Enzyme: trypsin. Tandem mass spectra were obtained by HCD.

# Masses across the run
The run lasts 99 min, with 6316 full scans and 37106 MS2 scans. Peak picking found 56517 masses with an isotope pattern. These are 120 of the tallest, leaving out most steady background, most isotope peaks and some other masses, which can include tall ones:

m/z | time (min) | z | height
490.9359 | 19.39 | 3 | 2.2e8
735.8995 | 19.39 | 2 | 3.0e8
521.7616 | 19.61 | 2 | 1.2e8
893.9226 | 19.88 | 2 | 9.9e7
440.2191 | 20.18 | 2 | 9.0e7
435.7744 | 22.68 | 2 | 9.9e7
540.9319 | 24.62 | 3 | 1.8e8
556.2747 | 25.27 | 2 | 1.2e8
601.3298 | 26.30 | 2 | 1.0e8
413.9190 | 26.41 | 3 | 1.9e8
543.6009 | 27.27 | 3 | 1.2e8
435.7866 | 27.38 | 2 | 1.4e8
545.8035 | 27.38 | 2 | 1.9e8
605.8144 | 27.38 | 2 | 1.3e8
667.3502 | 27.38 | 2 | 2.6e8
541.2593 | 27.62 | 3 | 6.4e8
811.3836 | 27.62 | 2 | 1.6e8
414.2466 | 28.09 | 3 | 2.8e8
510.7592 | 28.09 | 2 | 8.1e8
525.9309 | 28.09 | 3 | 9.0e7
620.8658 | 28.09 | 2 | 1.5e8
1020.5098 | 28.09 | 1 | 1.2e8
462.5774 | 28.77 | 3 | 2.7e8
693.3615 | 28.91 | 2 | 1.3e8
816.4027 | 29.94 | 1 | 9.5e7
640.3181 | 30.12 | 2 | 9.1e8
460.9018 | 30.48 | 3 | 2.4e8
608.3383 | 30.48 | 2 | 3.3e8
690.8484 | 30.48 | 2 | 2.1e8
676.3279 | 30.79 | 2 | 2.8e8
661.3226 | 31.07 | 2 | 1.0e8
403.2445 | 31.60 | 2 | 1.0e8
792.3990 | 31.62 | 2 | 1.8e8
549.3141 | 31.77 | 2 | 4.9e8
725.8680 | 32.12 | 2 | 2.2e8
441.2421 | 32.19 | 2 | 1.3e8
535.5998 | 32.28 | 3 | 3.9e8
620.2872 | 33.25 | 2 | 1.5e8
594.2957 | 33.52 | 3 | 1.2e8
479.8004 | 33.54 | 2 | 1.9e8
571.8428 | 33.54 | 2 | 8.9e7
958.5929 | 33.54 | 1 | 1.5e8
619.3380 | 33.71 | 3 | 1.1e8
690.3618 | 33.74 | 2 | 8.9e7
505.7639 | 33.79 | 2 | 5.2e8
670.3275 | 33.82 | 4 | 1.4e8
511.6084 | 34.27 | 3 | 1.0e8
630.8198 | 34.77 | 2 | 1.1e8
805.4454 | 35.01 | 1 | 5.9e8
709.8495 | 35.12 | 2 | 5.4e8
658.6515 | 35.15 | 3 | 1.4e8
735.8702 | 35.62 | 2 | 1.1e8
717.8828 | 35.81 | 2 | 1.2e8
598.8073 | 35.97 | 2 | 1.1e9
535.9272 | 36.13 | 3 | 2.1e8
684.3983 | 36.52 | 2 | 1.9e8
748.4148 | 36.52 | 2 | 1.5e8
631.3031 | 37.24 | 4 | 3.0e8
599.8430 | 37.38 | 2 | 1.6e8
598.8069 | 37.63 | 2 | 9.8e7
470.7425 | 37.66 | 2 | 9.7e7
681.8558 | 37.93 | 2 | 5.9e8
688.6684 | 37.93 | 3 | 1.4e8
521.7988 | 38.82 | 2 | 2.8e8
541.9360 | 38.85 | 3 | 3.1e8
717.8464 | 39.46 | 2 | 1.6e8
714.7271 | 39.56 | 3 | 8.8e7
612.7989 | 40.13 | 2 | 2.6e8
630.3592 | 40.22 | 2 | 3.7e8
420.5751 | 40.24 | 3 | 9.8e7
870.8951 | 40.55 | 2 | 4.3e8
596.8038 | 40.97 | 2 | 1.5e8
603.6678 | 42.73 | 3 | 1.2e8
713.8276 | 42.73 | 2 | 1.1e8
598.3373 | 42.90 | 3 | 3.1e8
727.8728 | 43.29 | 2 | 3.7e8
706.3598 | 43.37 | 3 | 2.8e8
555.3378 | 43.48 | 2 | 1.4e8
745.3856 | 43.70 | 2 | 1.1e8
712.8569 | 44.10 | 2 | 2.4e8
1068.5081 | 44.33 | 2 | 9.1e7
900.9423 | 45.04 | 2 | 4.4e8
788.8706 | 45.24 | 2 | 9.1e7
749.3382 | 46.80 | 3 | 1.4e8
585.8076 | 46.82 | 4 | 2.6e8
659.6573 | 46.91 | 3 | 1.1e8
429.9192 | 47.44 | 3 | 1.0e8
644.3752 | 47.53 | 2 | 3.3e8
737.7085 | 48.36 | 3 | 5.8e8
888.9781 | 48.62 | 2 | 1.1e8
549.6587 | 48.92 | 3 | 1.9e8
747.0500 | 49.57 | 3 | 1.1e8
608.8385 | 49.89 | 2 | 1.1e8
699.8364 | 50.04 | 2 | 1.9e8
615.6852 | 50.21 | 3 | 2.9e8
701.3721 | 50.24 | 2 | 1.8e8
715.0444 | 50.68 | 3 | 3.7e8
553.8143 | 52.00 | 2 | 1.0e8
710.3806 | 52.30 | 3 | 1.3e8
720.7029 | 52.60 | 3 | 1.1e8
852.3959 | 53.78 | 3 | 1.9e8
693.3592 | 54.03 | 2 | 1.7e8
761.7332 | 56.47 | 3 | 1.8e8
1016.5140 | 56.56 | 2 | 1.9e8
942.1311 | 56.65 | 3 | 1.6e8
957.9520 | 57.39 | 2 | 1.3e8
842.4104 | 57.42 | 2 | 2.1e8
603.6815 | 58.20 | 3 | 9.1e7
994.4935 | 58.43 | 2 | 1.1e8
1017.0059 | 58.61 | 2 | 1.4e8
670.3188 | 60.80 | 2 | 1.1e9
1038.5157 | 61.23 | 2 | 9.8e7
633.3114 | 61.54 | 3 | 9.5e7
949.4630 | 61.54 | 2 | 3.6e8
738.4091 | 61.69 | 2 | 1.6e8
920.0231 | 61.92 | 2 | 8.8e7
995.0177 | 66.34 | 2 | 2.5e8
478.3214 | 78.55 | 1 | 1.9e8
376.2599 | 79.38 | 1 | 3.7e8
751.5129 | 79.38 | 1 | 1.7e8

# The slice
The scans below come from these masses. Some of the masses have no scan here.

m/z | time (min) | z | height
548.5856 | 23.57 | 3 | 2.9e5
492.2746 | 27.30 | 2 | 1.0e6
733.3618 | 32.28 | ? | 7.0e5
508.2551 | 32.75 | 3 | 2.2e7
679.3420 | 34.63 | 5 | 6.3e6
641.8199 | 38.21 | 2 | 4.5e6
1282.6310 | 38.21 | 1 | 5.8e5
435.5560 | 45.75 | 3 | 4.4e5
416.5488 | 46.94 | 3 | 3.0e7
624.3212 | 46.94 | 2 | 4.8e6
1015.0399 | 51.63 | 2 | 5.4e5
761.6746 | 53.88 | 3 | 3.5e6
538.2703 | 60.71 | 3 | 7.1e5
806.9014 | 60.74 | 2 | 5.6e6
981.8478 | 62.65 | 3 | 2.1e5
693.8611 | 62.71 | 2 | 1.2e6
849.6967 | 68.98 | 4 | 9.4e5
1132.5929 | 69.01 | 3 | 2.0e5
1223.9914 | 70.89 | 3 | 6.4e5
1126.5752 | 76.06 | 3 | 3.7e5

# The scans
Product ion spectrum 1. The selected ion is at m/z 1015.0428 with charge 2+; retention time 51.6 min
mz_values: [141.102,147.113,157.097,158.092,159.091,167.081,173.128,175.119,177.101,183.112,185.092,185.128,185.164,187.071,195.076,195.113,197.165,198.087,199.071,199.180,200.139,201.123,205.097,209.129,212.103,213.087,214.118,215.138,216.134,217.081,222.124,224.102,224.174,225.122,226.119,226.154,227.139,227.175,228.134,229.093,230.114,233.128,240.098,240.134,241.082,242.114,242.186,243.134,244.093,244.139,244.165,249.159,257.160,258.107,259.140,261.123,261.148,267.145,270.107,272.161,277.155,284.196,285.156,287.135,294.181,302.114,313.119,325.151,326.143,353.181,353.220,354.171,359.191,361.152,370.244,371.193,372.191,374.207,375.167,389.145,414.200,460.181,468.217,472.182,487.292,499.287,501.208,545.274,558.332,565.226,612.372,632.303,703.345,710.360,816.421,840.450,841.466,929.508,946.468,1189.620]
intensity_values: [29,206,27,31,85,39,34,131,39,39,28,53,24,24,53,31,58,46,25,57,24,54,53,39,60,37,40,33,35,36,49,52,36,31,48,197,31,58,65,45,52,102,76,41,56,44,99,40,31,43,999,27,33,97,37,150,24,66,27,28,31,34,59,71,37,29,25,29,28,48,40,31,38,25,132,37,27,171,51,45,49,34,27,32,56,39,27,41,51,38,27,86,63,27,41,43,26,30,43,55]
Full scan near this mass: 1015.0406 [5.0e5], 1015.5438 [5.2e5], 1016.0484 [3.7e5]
Proposed sequence: IKQELNNPYLLASWDPK 99%
Matched peaks:
y(1): 147.113
imm(W): 159.091
b(2)-18: 224.174
y(2)-18: 226.154
y(2)-17: 227.139
b(2): 242.186
y(2): 244.165
int(LAS): 272.161
int(NNP): 326.143
int(QEL-18): 353.181
b(3)-17: 353.220
y(3): 359.191
b(3): 370.244
int(QEL): 371.193
int(PYL): 374.207
int(NPY): 375.167
int(SWD): 389.145
int(ASWD): 460.181
int(PYLL): 487.292
b(4): 499.287
y(4): 545.274
b(5): 612.372
y(5): 632.303
y(6): 703.345
y(7): 816.421
b(7): 840.450
y(8): 929.508
y(10): 1189.620

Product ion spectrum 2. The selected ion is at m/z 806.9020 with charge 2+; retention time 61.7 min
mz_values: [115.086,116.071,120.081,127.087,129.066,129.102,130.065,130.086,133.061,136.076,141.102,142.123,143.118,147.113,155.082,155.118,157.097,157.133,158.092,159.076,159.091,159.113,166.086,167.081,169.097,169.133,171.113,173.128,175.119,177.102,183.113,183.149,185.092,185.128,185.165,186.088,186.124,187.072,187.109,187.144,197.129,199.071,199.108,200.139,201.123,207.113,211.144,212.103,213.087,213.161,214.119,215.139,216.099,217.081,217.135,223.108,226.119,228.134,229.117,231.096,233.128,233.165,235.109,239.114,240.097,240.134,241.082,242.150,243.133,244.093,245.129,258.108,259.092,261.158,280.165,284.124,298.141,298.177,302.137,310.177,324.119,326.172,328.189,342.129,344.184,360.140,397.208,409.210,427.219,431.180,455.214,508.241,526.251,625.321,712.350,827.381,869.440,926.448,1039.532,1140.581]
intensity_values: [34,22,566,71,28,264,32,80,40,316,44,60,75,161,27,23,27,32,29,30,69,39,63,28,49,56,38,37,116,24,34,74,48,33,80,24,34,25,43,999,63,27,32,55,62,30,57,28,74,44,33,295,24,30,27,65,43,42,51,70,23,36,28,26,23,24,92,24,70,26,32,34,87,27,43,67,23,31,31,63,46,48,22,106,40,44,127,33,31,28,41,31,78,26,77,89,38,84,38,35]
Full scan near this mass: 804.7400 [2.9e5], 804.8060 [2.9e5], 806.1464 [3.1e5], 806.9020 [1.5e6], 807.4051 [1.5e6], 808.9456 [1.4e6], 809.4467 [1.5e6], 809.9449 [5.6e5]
Proposed sequence: TIEETLVDSVESYK 99%
Matched peaks:
y(1)-18: 129.102
y(1)-17: 130.086
imm(Y): 136.076
y(1): 147.113
a(2): 187.144
b(2)-18: 197.129
b(2): 215.139
int(VDS-18): 284.124
int(VDS): 302.137
y(2): 310.177
b(3)-18: 326.172
int(LVD): 328.189
int(EET-18): 342.129
b(3): 344.184
int(EET): 360.140
y(3): 397.208
int(DSVE): 431.180
b(4)-18: 455.214
y(4)-18: 508.241
y(4): 526.251
y(5): 625.321
y(6): 712.350
y(7): 827.381
y(8): 926.448
y(9): 1039.532
y(10): 1140.581

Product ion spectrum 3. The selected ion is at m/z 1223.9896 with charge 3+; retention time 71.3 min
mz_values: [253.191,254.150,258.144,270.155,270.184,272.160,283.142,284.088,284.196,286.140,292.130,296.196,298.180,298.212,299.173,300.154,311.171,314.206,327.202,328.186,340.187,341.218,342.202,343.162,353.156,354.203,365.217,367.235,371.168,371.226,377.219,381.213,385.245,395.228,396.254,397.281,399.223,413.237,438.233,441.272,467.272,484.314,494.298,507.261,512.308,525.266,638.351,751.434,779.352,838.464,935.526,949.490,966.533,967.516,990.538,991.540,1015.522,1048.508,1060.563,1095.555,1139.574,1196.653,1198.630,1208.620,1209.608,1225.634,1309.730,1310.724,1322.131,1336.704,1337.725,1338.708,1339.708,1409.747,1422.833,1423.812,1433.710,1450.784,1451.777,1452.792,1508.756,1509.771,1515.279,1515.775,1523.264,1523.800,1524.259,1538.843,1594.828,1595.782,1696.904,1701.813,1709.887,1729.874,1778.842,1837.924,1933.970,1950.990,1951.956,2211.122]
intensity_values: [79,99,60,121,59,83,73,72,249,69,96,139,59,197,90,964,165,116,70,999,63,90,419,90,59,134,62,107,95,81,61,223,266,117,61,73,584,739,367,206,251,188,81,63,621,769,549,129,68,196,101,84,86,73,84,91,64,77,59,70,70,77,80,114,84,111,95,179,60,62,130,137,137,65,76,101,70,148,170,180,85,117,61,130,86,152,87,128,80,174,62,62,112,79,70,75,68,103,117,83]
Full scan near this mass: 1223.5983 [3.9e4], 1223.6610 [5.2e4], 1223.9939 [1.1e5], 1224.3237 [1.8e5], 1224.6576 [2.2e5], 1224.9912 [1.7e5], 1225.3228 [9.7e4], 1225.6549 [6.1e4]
Proposed sequence: VLDLAIPVNRPGQIQSFLLSGNQNQ[+0.9840]QSILSGFSK 20%; else VLDLAIPVNRPGQIQSFLLSGNQNQQ[+0.9840]SILSGFSK 20%; else VLDLAIPVNRPGQIQSFLLSGN[+0.9840]QNQQSILSGFSK 15%; else VLDLAIPVNRPGQLQSFLLSGN[+0.9840]QNQQSILSGFSK 15%
Matched peaks, taking the likeliest candidate:
int(LSG): 258.144
int(PGQ): 283.142
int(SGF): 292.130
int(LLS-18): 296.196
int(LAI): 298.212
int(GQI): 299.173
int(DLA): 300.154
y(6)-17(2+): 311.171
int(LLS): 314.206
b(3): 328.186
int(LDL): 342.202
int(LLSG): 371.226
y(3): 381.213
int(LDLA): 413.237
y(4): 438.233
b(4): 441.272
int(PVNR): 467.272
a(5): 484.314
b(5)-18: 494.298
y(5)-18: 507.261
b(5): 512.308
y(5): 525.266
y(6): 638.351
y(7): 751.434
y(8): 838.464
y(9)-17: 949.490
y(9): 966.533
y(10): 1095.555
y(11): 1209.608
y(13)-18: 1433.710
b(27)-17(2+): 1451.777
y(14): 1508.756
y(14) isotope: 1509.771
y(15): 1595.782
b(32)-18(2+): 1709.887
y(18)-18: 1950.990
y(18)-17: 1951.956

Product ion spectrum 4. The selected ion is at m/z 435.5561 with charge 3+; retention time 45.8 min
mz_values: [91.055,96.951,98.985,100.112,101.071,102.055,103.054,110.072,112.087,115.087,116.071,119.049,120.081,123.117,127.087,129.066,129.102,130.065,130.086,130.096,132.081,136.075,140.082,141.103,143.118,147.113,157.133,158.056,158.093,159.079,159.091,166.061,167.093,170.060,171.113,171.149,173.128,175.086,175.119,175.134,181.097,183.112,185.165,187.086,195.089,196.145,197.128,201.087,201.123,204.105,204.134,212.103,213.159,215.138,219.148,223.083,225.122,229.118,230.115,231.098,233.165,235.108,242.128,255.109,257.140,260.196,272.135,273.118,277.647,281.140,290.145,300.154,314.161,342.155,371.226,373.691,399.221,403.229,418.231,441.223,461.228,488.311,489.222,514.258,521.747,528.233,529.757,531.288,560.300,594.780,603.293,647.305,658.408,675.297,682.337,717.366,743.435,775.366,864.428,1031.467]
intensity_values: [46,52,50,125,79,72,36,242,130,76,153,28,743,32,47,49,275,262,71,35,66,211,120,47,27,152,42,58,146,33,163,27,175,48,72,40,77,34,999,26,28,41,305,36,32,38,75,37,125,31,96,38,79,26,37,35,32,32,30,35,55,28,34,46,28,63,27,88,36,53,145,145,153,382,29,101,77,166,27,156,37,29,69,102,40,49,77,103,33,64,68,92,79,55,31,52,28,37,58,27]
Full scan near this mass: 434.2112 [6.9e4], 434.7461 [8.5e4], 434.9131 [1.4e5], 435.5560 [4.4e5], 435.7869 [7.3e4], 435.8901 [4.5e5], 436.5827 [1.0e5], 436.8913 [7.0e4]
Proposed sequence: VFH[+57.0215]FWQIDR 90%
Matched peaks:
imm(Q): 101.071
imm(H): 110.072
imm(R-17): 112.087
imm(F): 120.081
y(1)-17: 158.093
imm(W): 159.091
y(1): 175.119
a(2): 219.148
y(4)-18(2+): 257.140
y(2)-18: 272.135
y(2)-17: 273.118
y(2): 290.145
y(3): 403.229
b(3): 441.223
int(FH[+57.0215]F): 489.222
y(4)-17: 514.258
int(H[+57.0215]FW): 528.233
y(7)(2+): 529.757
y(4): 531.288
y(8)-17(2+): 594.780
y(8)(2+): 603.293
y(5): 717.366
y(6): 864.428

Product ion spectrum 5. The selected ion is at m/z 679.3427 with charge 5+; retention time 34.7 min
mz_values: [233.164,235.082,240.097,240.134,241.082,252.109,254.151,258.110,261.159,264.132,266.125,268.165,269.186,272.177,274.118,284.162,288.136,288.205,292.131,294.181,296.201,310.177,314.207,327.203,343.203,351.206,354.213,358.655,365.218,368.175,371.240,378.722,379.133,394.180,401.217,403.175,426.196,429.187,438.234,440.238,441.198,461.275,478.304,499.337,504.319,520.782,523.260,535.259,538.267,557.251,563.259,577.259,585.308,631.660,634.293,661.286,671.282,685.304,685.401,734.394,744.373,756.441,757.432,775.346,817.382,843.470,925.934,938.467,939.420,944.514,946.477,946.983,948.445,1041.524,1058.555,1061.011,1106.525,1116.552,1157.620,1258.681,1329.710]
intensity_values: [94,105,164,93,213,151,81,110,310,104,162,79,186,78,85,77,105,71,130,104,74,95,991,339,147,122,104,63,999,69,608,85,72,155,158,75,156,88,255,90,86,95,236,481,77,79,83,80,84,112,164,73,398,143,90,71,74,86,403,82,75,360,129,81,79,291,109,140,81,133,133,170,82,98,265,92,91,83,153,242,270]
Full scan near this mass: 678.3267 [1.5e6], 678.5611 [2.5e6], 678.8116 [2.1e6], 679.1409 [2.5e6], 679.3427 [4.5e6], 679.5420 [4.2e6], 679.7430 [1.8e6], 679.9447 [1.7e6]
Proposed sequence: NVIIWGNHSSTQYPDVNHATVNTSAGEKPVR with an M+1 precursor 85%
Matched peaks:
int(AGE-18): 240.097
int(AGE): 258.110
b(3)-17: 310.177
b(3): 327.203
y(6)(2+): 343.203
y(3)-17: 354.213
y(3): 371.240
y(7)(2+): 378.722
int(PDVN): 426.196
y(4): 499.337
y(10)-18(2+): 520.782
int(PDVNH): 563.259
int(PDVNHA): 634.293
y(6): 685.401
y(7): 756.441
y(8): 843.470
y(9): 944.514
y(18)(2+): 946.477
y(18)(2+) isotope: 946.983
y(10)-17: 1041.524
y(10): 1058.555
y(11): 1157.620
y(12): 1258.681
y(13): 1329.710

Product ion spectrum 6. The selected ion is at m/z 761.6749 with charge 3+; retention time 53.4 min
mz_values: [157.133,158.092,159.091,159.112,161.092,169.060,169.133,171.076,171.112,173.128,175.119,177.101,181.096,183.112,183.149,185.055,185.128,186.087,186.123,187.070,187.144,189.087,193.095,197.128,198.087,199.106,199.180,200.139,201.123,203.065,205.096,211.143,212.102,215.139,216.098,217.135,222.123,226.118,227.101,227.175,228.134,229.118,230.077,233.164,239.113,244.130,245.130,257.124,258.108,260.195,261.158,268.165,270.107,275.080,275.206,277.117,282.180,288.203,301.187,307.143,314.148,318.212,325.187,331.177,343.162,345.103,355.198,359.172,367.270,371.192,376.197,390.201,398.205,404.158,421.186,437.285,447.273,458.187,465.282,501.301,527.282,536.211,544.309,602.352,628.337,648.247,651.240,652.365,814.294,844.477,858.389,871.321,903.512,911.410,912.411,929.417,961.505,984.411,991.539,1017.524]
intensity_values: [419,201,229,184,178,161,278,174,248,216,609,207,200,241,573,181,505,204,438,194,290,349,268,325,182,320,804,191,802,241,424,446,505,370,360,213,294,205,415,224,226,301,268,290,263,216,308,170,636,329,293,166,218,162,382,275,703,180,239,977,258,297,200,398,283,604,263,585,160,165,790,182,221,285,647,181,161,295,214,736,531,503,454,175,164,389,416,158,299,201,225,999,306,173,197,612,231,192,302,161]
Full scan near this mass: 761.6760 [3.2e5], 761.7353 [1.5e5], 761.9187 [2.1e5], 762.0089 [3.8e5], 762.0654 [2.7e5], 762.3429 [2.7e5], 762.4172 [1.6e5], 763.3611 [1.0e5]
Proposed sequence: TSDSQEPLAIAADIGYDDNC[+57.0215]K 99%
Matched peaks:
a(2): 161.092
b(2)-18: 171.076
b(2): 189.087
y(2): 307.143
y(3)-17: 404.158
y(3): 421.186
y(4): 536.211
b(6): 648.247
y(5): 651.240
y(6): 814.294
b(8): 858.389
y(7): 871.321
b(9)-18: 911.410
b(9)-18 isotope: 912.411
b(9): 929.417
y(8): 984.411

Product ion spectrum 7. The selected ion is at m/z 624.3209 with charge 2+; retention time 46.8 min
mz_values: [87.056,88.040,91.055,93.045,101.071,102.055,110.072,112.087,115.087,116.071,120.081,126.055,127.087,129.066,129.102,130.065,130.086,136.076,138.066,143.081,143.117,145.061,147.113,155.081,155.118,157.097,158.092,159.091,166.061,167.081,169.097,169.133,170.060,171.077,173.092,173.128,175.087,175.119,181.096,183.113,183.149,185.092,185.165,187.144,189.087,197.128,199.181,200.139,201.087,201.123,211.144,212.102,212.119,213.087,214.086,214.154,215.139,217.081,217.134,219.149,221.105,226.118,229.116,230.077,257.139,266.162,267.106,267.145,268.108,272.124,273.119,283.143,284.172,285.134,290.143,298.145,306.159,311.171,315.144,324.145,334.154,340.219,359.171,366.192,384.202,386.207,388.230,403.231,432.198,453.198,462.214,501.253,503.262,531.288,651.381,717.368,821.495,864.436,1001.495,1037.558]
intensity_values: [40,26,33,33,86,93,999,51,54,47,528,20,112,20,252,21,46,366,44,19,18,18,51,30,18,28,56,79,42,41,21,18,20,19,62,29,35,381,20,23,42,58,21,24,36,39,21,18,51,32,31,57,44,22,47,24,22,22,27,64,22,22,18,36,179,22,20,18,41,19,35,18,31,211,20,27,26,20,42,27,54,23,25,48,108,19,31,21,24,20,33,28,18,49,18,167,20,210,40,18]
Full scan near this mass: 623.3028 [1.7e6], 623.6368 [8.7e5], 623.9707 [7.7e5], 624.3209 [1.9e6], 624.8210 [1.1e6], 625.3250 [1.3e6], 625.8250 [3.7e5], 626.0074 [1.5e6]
Compared with scan 4, this peptide measures about 57.02 Da lighter. Recurring here: scan 4's y(1), y(2), y(3), y(4), y(5) and y(6). Moved by the same mass, divided by the ion's charge: that scan's b(3) to 384.202, y(7)(2+) to 501.253.
Proposed sequence: VFHFWQIDR 99%
Matched peaks:
imm(D): 88.040
imm(Q): 101.071
imm(H): 110.072
imm(R-17): 112.087
imm(F): 120.081
y(1)-17: 158.092
imm(W): 159.091
y(1): 175.119
a(2): 219.149
y(4)-18(2+): 257.139
y(2)-17: 273.119
int(FH): 285.134
y(2): 290.143
int(FW-28): 306.159
int(WQ): 315.144
int(FW): 334.154
b(3)-18: 366.192
b(3): 384.202
y(3)-17: 386.207
y(3): 403.231
int(FWQ): 462.214
y(7)(2+): 501.253
y(4): 531.288
y(5): 717.368
y(6): 864.436
y(7): 1001.495

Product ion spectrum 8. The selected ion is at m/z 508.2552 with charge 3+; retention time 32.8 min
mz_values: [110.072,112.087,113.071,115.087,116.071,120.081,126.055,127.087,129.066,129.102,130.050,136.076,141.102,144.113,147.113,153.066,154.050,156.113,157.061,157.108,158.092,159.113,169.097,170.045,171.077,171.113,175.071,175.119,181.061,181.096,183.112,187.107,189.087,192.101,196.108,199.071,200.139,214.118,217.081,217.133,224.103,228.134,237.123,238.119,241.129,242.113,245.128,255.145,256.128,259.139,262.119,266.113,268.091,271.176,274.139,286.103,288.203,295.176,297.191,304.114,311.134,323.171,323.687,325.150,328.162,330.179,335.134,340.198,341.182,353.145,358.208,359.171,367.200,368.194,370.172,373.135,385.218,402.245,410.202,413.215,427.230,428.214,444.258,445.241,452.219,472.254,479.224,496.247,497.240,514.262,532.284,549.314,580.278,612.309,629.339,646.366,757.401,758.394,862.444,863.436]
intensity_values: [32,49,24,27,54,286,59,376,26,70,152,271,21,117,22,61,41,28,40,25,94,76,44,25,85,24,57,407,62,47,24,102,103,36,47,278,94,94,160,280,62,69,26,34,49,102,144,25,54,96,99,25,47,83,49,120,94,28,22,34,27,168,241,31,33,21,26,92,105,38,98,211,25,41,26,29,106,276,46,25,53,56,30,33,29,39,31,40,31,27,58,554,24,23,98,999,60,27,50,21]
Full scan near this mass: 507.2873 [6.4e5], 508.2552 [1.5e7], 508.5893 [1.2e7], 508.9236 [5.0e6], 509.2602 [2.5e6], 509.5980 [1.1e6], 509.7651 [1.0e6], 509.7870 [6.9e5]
Proposed sequence: [+43.0058]-KSVSSESEPFNLR 55%; else K[+43.0058]SVSSESEPFNLR 30%
The doubt is over which residue is modified.
Matched peaks, taking the likeliest candidate:
imm(R-17): 112.087
imm(F): 120.081
a(1): 144.113
int(SS-18): 157.061
y(1)-18: 157.108
y(1)-17: 158.092
int(SV-28): 159.113
int(SV-18): 169.097
int(SS): 175.071
y(1): 175.119
int(SV): 187.107
int(SE-28): 189.087
int(SE-18): 199.071
int(NL-28): 200.139
b(4)-18(2+): 214.118
int(SE): 217.081
int(PF-28): 217.133
int(NL): 228.134
b(2)-18: 241.129
b(2)-17: 242.113
int(PF): 245.128
int(SVS-18): 256.128
b(2): 259.139
int(FN): 262.119
y(2)-17: 271.176
int(SVS): 274.139
int(SSE-18): 286.103
y(2): 288.203
int(SSE): 304.114
y(5)(2+): 323.687
b(3)-18: 340.198
b(3)-17: 341.182
b(3): 358.208
int(PFN): 359.171
y(3)-17: 385.218
y(3): 402.245
b(4)-18: 427.230
b(4)-17: 428.214
b(4): 445.241
int(PFNL): 472.254
y(8)(2+): 496.247
b(5)-18: 514.262
y(4)-17: 532.284
y(4): 549.314
y(5)-17: 629.339
y(5): 646.366
y(6)-18: 757.401
y(7): 862.444

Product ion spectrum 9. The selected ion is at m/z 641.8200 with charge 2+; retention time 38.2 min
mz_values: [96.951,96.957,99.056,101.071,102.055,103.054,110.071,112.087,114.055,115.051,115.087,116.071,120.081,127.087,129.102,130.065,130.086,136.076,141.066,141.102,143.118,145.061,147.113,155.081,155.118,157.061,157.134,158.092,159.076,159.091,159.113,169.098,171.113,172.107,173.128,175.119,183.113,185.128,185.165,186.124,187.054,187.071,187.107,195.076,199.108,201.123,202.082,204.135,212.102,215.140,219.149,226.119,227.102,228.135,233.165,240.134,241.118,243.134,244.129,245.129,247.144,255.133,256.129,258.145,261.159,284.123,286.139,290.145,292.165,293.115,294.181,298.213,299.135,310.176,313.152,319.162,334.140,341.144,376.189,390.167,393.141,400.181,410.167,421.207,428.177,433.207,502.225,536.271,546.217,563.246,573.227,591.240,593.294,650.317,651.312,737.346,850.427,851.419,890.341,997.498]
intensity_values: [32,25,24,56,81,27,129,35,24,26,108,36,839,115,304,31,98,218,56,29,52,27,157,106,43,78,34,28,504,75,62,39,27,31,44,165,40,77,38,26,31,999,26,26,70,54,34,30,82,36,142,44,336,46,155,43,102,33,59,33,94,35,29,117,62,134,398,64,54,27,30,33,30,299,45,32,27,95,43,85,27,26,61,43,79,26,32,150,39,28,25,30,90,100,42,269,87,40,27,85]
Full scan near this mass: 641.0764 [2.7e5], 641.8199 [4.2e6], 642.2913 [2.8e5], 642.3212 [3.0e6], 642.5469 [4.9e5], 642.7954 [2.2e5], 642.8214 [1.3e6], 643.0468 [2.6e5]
Proposed sequence: DAVFLSGGPEYK 99%
Matched peaks:
imm(E): 102.055
int(GG): 115.051
imm(F): 120.081
int(GP-28): 127.087
y(1)-18: 129.102
y(1)-17: 130.086
imm(Y): 136.076
int(AV-28): 143.118
int(SG): 145.061
y(1): 147.113
int(GP): 155.081
a(2): 159.076
int(AV): 171.113
int(LS-28): 173.128
int(LS-18): 183.113
b(2): 187.071
int(PE-28): 199.108
int(LS): 201.123
int(SGG): 202.082
int(GGP): 212.102
int(VF-28): 219.149
int(PE): 227.102
int(FL-28): 233.165
int(VF): 247.144
a(3): 258.145
int(FL): 261.159
int(GPE): 284.123
b(3): 286.139
y(2)-18: 292.165
int(EY): 293.115
int(SGGP): 299.135
y(2): 310.176
int(GGPE): 341.144
int(PEY): 390.167
y(3)-18: 421.207
b(4): 433.207
y(4): 536.271
y(5): 593.294
y(6): 650.317
y(7): 737.346
y(8): 850.427
y(9): 997.498

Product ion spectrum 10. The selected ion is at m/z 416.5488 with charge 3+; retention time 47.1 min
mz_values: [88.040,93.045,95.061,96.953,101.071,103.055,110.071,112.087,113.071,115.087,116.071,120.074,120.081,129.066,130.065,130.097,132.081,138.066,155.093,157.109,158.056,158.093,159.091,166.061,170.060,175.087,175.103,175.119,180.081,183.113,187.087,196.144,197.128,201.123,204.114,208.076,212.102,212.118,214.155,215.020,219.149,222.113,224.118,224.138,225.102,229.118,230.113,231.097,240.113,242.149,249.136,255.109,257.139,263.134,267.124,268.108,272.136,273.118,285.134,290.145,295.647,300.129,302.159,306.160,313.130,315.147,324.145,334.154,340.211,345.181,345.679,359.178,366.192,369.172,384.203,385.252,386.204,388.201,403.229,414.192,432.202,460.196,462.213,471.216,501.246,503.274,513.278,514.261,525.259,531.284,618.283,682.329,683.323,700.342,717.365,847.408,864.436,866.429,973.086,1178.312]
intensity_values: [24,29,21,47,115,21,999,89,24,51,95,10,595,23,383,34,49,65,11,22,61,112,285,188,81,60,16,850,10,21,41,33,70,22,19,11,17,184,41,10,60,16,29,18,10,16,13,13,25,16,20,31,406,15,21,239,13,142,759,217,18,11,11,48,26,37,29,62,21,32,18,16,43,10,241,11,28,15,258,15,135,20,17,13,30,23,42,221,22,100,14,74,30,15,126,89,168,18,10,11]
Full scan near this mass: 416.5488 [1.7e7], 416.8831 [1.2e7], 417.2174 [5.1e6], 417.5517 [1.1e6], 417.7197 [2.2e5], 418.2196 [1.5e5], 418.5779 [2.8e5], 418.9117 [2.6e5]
The same neutral mass as scan 7, at another charge and at about the same time. Shared peaks include that scan's b(3), y(1), y(2), y(3), y(4), y(6) and y(7)(2+).
Proposed sequence: VFHFWQIDR 99%
Matched peaks:
imm(D): 88.040
imm(Q): 101.071
imm(H): 110.071
imm(R-17): 112.087
imm(F): 120.081
y(1)-18: 157.109
y(1)-17: 158.093
imm(W): 159.091
y(1): 175.119
int(ID-28): 201.123
int(QI-28): 214.155
a(2): 219.149
int(ID): 229.118
int(QI): 242.149
int(FH-28): 257.139
y(2)-18: 272.136
y(2)-17: 273.118
int(FH): 285.134
y(2): 290.145
int(FW-28): 306.160
int(WQ): 315.147
int(FW): 334.154
b(5)(2+): 359.178
b(3)-18: 366.192
b(3): 384.203
y(3)-17: 386.204
y(3): 403.229
int(FHF): 432.202
int(FWQ): 462.213
int(HFW): 471.216
y(7)(2+): 501.246
y(4)-18: 513.278
y(4)-17: 514.261
y(4): 531.284
int(FHFW): 618.283
y(5)-17: 700.342
y(6)-17: 847.408
y(6): 864.436

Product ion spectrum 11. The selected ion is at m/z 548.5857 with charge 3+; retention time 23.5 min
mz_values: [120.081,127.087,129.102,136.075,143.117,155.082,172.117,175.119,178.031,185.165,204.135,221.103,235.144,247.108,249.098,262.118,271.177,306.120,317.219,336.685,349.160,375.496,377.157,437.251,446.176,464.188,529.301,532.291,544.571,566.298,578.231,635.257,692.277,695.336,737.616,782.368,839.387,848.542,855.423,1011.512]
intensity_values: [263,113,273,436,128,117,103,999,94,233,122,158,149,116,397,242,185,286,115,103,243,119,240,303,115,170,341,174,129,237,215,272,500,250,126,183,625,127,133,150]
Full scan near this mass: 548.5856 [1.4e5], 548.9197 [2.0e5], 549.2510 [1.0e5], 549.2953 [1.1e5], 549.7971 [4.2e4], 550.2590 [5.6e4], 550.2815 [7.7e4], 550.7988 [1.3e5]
Proposed sequence: [-17.0265]-QHGASGGGGLGSEEYVR 99%
Matched peaks:
imm(Y): 136.075
y(1): 175.119
a(2): 221.103
b(2): 249.098
b(3): 306.120
a(4): 349.160
b(4): 377.157
y(3): 437.251
b(5)-18: 446.176
b(5): 464.188
y(4): 566.298
b(7): 578.231
b(8): 635.257
b(9): 692.277
y(5): 695.336
y(6): 782.368
y(7): 839.387

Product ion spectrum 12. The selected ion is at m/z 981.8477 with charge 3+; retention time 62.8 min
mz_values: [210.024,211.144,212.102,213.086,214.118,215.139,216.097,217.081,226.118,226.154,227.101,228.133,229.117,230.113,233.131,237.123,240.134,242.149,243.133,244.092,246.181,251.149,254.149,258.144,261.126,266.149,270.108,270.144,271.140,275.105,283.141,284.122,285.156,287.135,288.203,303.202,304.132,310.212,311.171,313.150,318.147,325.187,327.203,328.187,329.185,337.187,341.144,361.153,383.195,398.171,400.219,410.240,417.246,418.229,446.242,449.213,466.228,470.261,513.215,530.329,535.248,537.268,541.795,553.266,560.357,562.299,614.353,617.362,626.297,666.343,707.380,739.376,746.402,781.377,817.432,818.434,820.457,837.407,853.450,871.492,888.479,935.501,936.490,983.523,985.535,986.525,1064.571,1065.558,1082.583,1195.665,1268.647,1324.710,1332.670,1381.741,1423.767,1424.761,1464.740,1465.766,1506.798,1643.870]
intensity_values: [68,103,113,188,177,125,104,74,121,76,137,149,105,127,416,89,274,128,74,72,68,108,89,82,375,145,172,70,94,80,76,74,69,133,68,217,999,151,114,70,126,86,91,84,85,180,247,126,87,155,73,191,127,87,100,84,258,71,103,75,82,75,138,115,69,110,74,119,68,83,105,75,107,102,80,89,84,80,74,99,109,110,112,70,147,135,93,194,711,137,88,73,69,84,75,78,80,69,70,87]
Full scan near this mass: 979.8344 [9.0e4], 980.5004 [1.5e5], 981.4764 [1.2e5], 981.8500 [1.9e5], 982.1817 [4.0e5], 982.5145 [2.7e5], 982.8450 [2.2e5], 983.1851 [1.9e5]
Proposed sequence: GVM[+15.9949]LGPDQPVILHM[+15.9949]LDIPPAAESLNGVK 90%
Matched peaks:
b(3)-64: 240.134
y(2): 246.181
int(PPA): 266.149
int(GPD): 270.108
int(NGV): 271.140
int(LNG): 285.156
y(3): 303.202
b(3): 304.132
int(PVI): 310.212
int(M[+15.9949]LG): 318.147
int(QPV): 325.187
int(PPAA): 337.187
int(PDQ): 341.144
int(LGPD): 383.195
y(4)-17: 400.219
b(5)-64: 410.240
y(4): 417.246
int(PPAAE): 466.228
int(HM[+15.9949]LD): 513.215
y(5): 530.329
int(PDQPV): 537.268
y(11)(2+): 541.795
int(PVILH): 560.357
y(6): 617.362
y(7): 746.402
y(9): 888.479
y(10): 985.535
y(11)-18: 1064.571
y(11)-17: 1065.558
y(11): 1082.583
y(12): 1195.665
y(14): 1423.767
y(14) isotope: 1424.761
y(16)-64: 1643.870

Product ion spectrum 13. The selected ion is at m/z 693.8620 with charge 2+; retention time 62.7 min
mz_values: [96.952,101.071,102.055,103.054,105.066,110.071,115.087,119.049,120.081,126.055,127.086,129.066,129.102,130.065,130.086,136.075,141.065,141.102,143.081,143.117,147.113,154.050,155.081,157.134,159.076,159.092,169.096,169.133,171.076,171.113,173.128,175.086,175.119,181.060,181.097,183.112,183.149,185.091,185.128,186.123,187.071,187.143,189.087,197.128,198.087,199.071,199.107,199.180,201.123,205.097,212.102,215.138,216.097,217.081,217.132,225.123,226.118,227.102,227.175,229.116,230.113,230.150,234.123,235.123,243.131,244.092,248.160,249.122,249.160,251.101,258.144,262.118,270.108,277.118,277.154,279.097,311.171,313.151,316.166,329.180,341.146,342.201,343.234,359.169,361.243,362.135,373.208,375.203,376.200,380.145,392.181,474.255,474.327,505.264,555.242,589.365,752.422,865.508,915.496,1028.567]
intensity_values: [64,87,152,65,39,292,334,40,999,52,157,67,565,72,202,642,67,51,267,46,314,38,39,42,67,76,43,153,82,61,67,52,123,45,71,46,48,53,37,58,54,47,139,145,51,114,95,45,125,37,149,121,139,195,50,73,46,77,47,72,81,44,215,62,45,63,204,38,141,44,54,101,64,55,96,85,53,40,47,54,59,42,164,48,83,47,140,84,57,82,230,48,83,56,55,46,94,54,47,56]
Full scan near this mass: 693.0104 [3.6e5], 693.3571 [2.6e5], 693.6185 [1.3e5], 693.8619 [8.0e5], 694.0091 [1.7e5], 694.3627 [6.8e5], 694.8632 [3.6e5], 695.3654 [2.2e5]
Proposed sequence: AASEYLYDLLTK 50%; else AASEYLYDILTK 50%
The sequence fits with Ile and with Leu.
Matched peaks, taking the likeliest candidate:
imm(E): 102.055
a(2): 115.087
y(1)-18: 129.102
y(1)-17: 130.086
imm(Y): 136.075
b(2): 143.081
y(1): 147.113
b(3)-18: 212.102
b(3): 230.113
y(2)-18: 230.150
y(2): 248.160
b(4)-18: 341.146
int(DLL): 342.201
y(3)-18: 343.234
y(3): 361.243
int(SEY-18): 362.135
int(SEY): 380.145
int(LYD): 392.181
y(4): 474.327
int(LYDL): 505.264
int(YLYD): 555.242
y(6): 752.422
y(7): 865.508
y(8): 1028.567

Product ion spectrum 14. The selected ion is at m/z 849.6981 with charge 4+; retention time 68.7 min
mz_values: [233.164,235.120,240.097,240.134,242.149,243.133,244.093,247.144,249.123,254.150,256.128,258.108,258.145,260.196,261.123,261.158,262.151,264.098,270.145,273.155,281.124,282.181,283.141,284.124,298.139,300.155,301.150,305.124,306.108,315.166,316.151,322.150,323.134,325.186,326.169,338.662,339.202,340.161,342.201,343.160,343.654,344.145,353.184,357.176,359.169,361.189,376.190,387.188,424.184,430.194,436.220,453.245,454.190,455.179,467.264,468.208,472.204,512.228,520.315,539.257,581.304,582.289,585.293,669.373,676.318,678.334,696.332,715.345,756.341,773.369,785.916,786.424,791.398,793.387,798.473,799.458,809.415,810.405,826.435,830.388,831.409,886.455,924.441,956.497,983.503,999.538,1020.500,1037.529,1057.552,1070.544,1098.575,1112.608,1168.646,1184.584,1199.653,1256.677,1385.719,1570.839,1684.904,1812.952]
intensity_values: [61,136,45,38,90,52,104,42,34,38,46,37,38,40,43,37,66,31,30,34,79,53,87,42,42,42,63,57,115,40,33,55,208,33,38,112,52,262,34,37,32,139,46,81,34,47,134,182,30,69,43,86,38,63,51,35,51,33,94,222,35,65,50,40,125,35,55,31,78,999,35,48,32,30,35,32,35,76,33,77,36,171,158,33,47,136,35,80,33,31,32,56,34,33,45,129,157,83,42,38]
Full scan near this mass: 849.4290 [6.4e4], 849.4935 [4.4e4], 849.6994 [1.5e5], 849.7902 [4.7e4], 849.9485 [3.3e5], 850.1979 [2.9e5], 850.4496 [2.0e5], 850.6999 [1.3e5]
Proposed sequence: YPQLQDLDIFISSVEIKEGALM[+15.9949]LPHYNSR with an M+3 precursor 85%
Matched peaks:
int(EGA-18): 240.097
int(GAL): 242.149
int(EGA): 258.108
b(2): 261.123
y(2): 262.151
int(SVE-18): 298.139
int(KEG): 315.166
int(SVE): 316.151
y(5)(2+): 338.662
int(PQL): 339.202
int(LDI): 342.201
int(DLD): 344.145
int(LQD): 357.176
y(3)-17: 359.169
a(3): 361.189
y(3): 376.190
y(6)(2+): 387.188
int(PQLQ): 467.264
int(QDLD): 472.204
int(PHYN): 512.228
y(4): 539.257
int(PQLQD): 582.289
y(5): 676.318
y(6)-17: 756.341
y(6): 773.369
y(7): 886.455

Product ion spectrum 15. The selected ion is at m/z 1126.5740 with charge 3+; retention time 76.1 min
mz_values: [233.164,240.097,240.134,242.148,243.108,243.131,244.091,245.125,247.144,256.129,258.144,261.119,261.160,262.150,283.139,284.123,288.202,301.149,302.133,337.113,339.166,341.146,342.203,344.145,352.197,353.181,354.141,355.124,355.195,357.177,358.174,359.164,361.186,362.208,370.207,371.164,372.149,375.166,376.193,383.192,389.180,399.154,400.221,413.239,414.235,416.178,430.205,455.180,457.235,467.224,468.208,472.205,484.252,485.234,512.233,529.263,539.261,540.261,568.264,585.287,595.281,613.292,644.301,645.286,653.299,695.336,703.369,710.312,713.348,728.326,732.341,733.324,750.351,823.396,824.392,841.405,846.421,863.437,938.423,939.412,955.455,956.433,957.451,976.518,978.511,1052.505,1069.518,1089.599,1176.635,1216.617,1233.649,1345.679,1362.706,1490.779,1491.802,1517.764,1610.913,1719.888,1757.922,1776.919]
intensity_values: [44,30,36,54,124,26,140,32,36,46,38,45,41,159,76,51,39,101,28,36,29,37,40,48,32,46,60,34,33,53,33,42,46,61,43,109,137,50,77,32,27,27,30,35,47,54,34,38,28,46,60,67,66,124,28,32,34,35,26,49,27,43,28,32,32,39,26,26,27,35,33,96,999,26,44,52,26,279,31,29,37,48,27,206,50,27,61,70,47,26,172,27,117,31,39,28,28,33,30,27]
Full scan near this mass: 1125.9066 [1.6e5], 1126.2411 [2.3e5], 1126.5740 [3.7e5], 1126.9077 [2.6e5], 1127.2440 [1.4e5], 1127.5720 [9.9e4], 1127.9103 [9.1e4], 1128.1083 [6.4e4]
Proposed sequence: YPQLQ[+0.9840]DLDIFISSVEIKEGALMLPHYNSR 40%; else YPQLQDLDIFISSVEIKEGALMLPHYNSR with an M+1 precursor 15%; else YPQLQDLDIFISSVEIKEGALMLPHYN[+0.9840]SR 5%
The extra dalton could be deamidation or an isotope peak.
Matched peaks, taking the likeliest candidate:
int(GAL): 242.148
b(2)-18: 243.108
y(2)-17: 245.125
b(2): 261.119
y(2): 262.150
int(LDI): 342.203
int(DLD): 344.145
y(3)-17: 359.164
a(3): 361.186
b(3)-18: 371.164
b(3)-17: 372.149
y(3): 376.193
b(3): 389.180
b(4)-18: 484.252
b(4)-17: 485.234
y(4): 539.261
b(5)-18: 613.292
b(6)-18: 728.326
b(7)-18: 841.405
b(8)-18: 956.433
b(9)-18: 1069.518
y(15): 1757.922

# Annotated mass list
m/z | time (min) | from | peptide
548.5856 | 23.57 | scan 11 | [-17.0265]-QHGASGGGGLGSEEYVR
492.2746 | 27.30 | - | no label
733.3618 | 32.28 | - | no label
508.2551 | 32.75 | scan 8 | [+43.0058]-KSVSSESEPFNLR (site uncertain)
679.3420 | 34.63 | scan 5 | NVIIWGNHSSTQYPDVNHATVNTSAGEKPVR with an M+1 precursor
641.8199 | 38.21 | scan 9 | DAVFLSGGPEYK
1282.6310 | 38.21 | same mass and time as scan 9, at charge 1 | DAVFLSGGPEYK
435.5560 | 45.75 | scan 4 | VFH[+57.0215]FWQIDR
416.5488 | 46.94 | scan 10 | VFHFWQIDR
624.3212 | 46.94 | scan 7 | VFHFWQIDR
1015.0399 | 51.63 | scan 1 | IKQELNNPYLLASWDPK
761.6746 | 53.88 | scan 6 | TSDSQEPLAIAADIGYDDNC[+57.0215]K
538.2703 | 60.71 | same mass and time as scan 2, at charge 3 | TIEETLVDSVESYK
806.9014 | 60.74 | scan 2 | TIEETLVDSVESYK
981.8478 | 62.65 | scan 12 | GVM[+15.9949]LGPDQPVILHM[+15.9949]LDIPPAAESLNGVK
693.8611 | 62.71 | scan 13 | AASEYLYDLLTK (I or L uncertain)
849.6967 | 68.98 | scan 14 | YPQLQDLDIFISSVEIKEGALM[+15.9949]LPHYNSR with an M+3 precursor
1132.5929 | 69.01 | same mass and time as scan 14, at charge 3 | YPQLQDLDIFISSVEIKEGALM[+15.9949]LPHYNSR with an M+3 precursor
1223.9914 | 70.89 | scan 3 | VLDLAIPVNRPGQIQSFLLSGNQNQ[+0.9840]QSILSGFSK (only a guess)
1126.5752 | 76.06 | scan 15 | YPQLQ[+0.9840]DLDIFISSVEIKEGALMLPHYNSR (only a guess)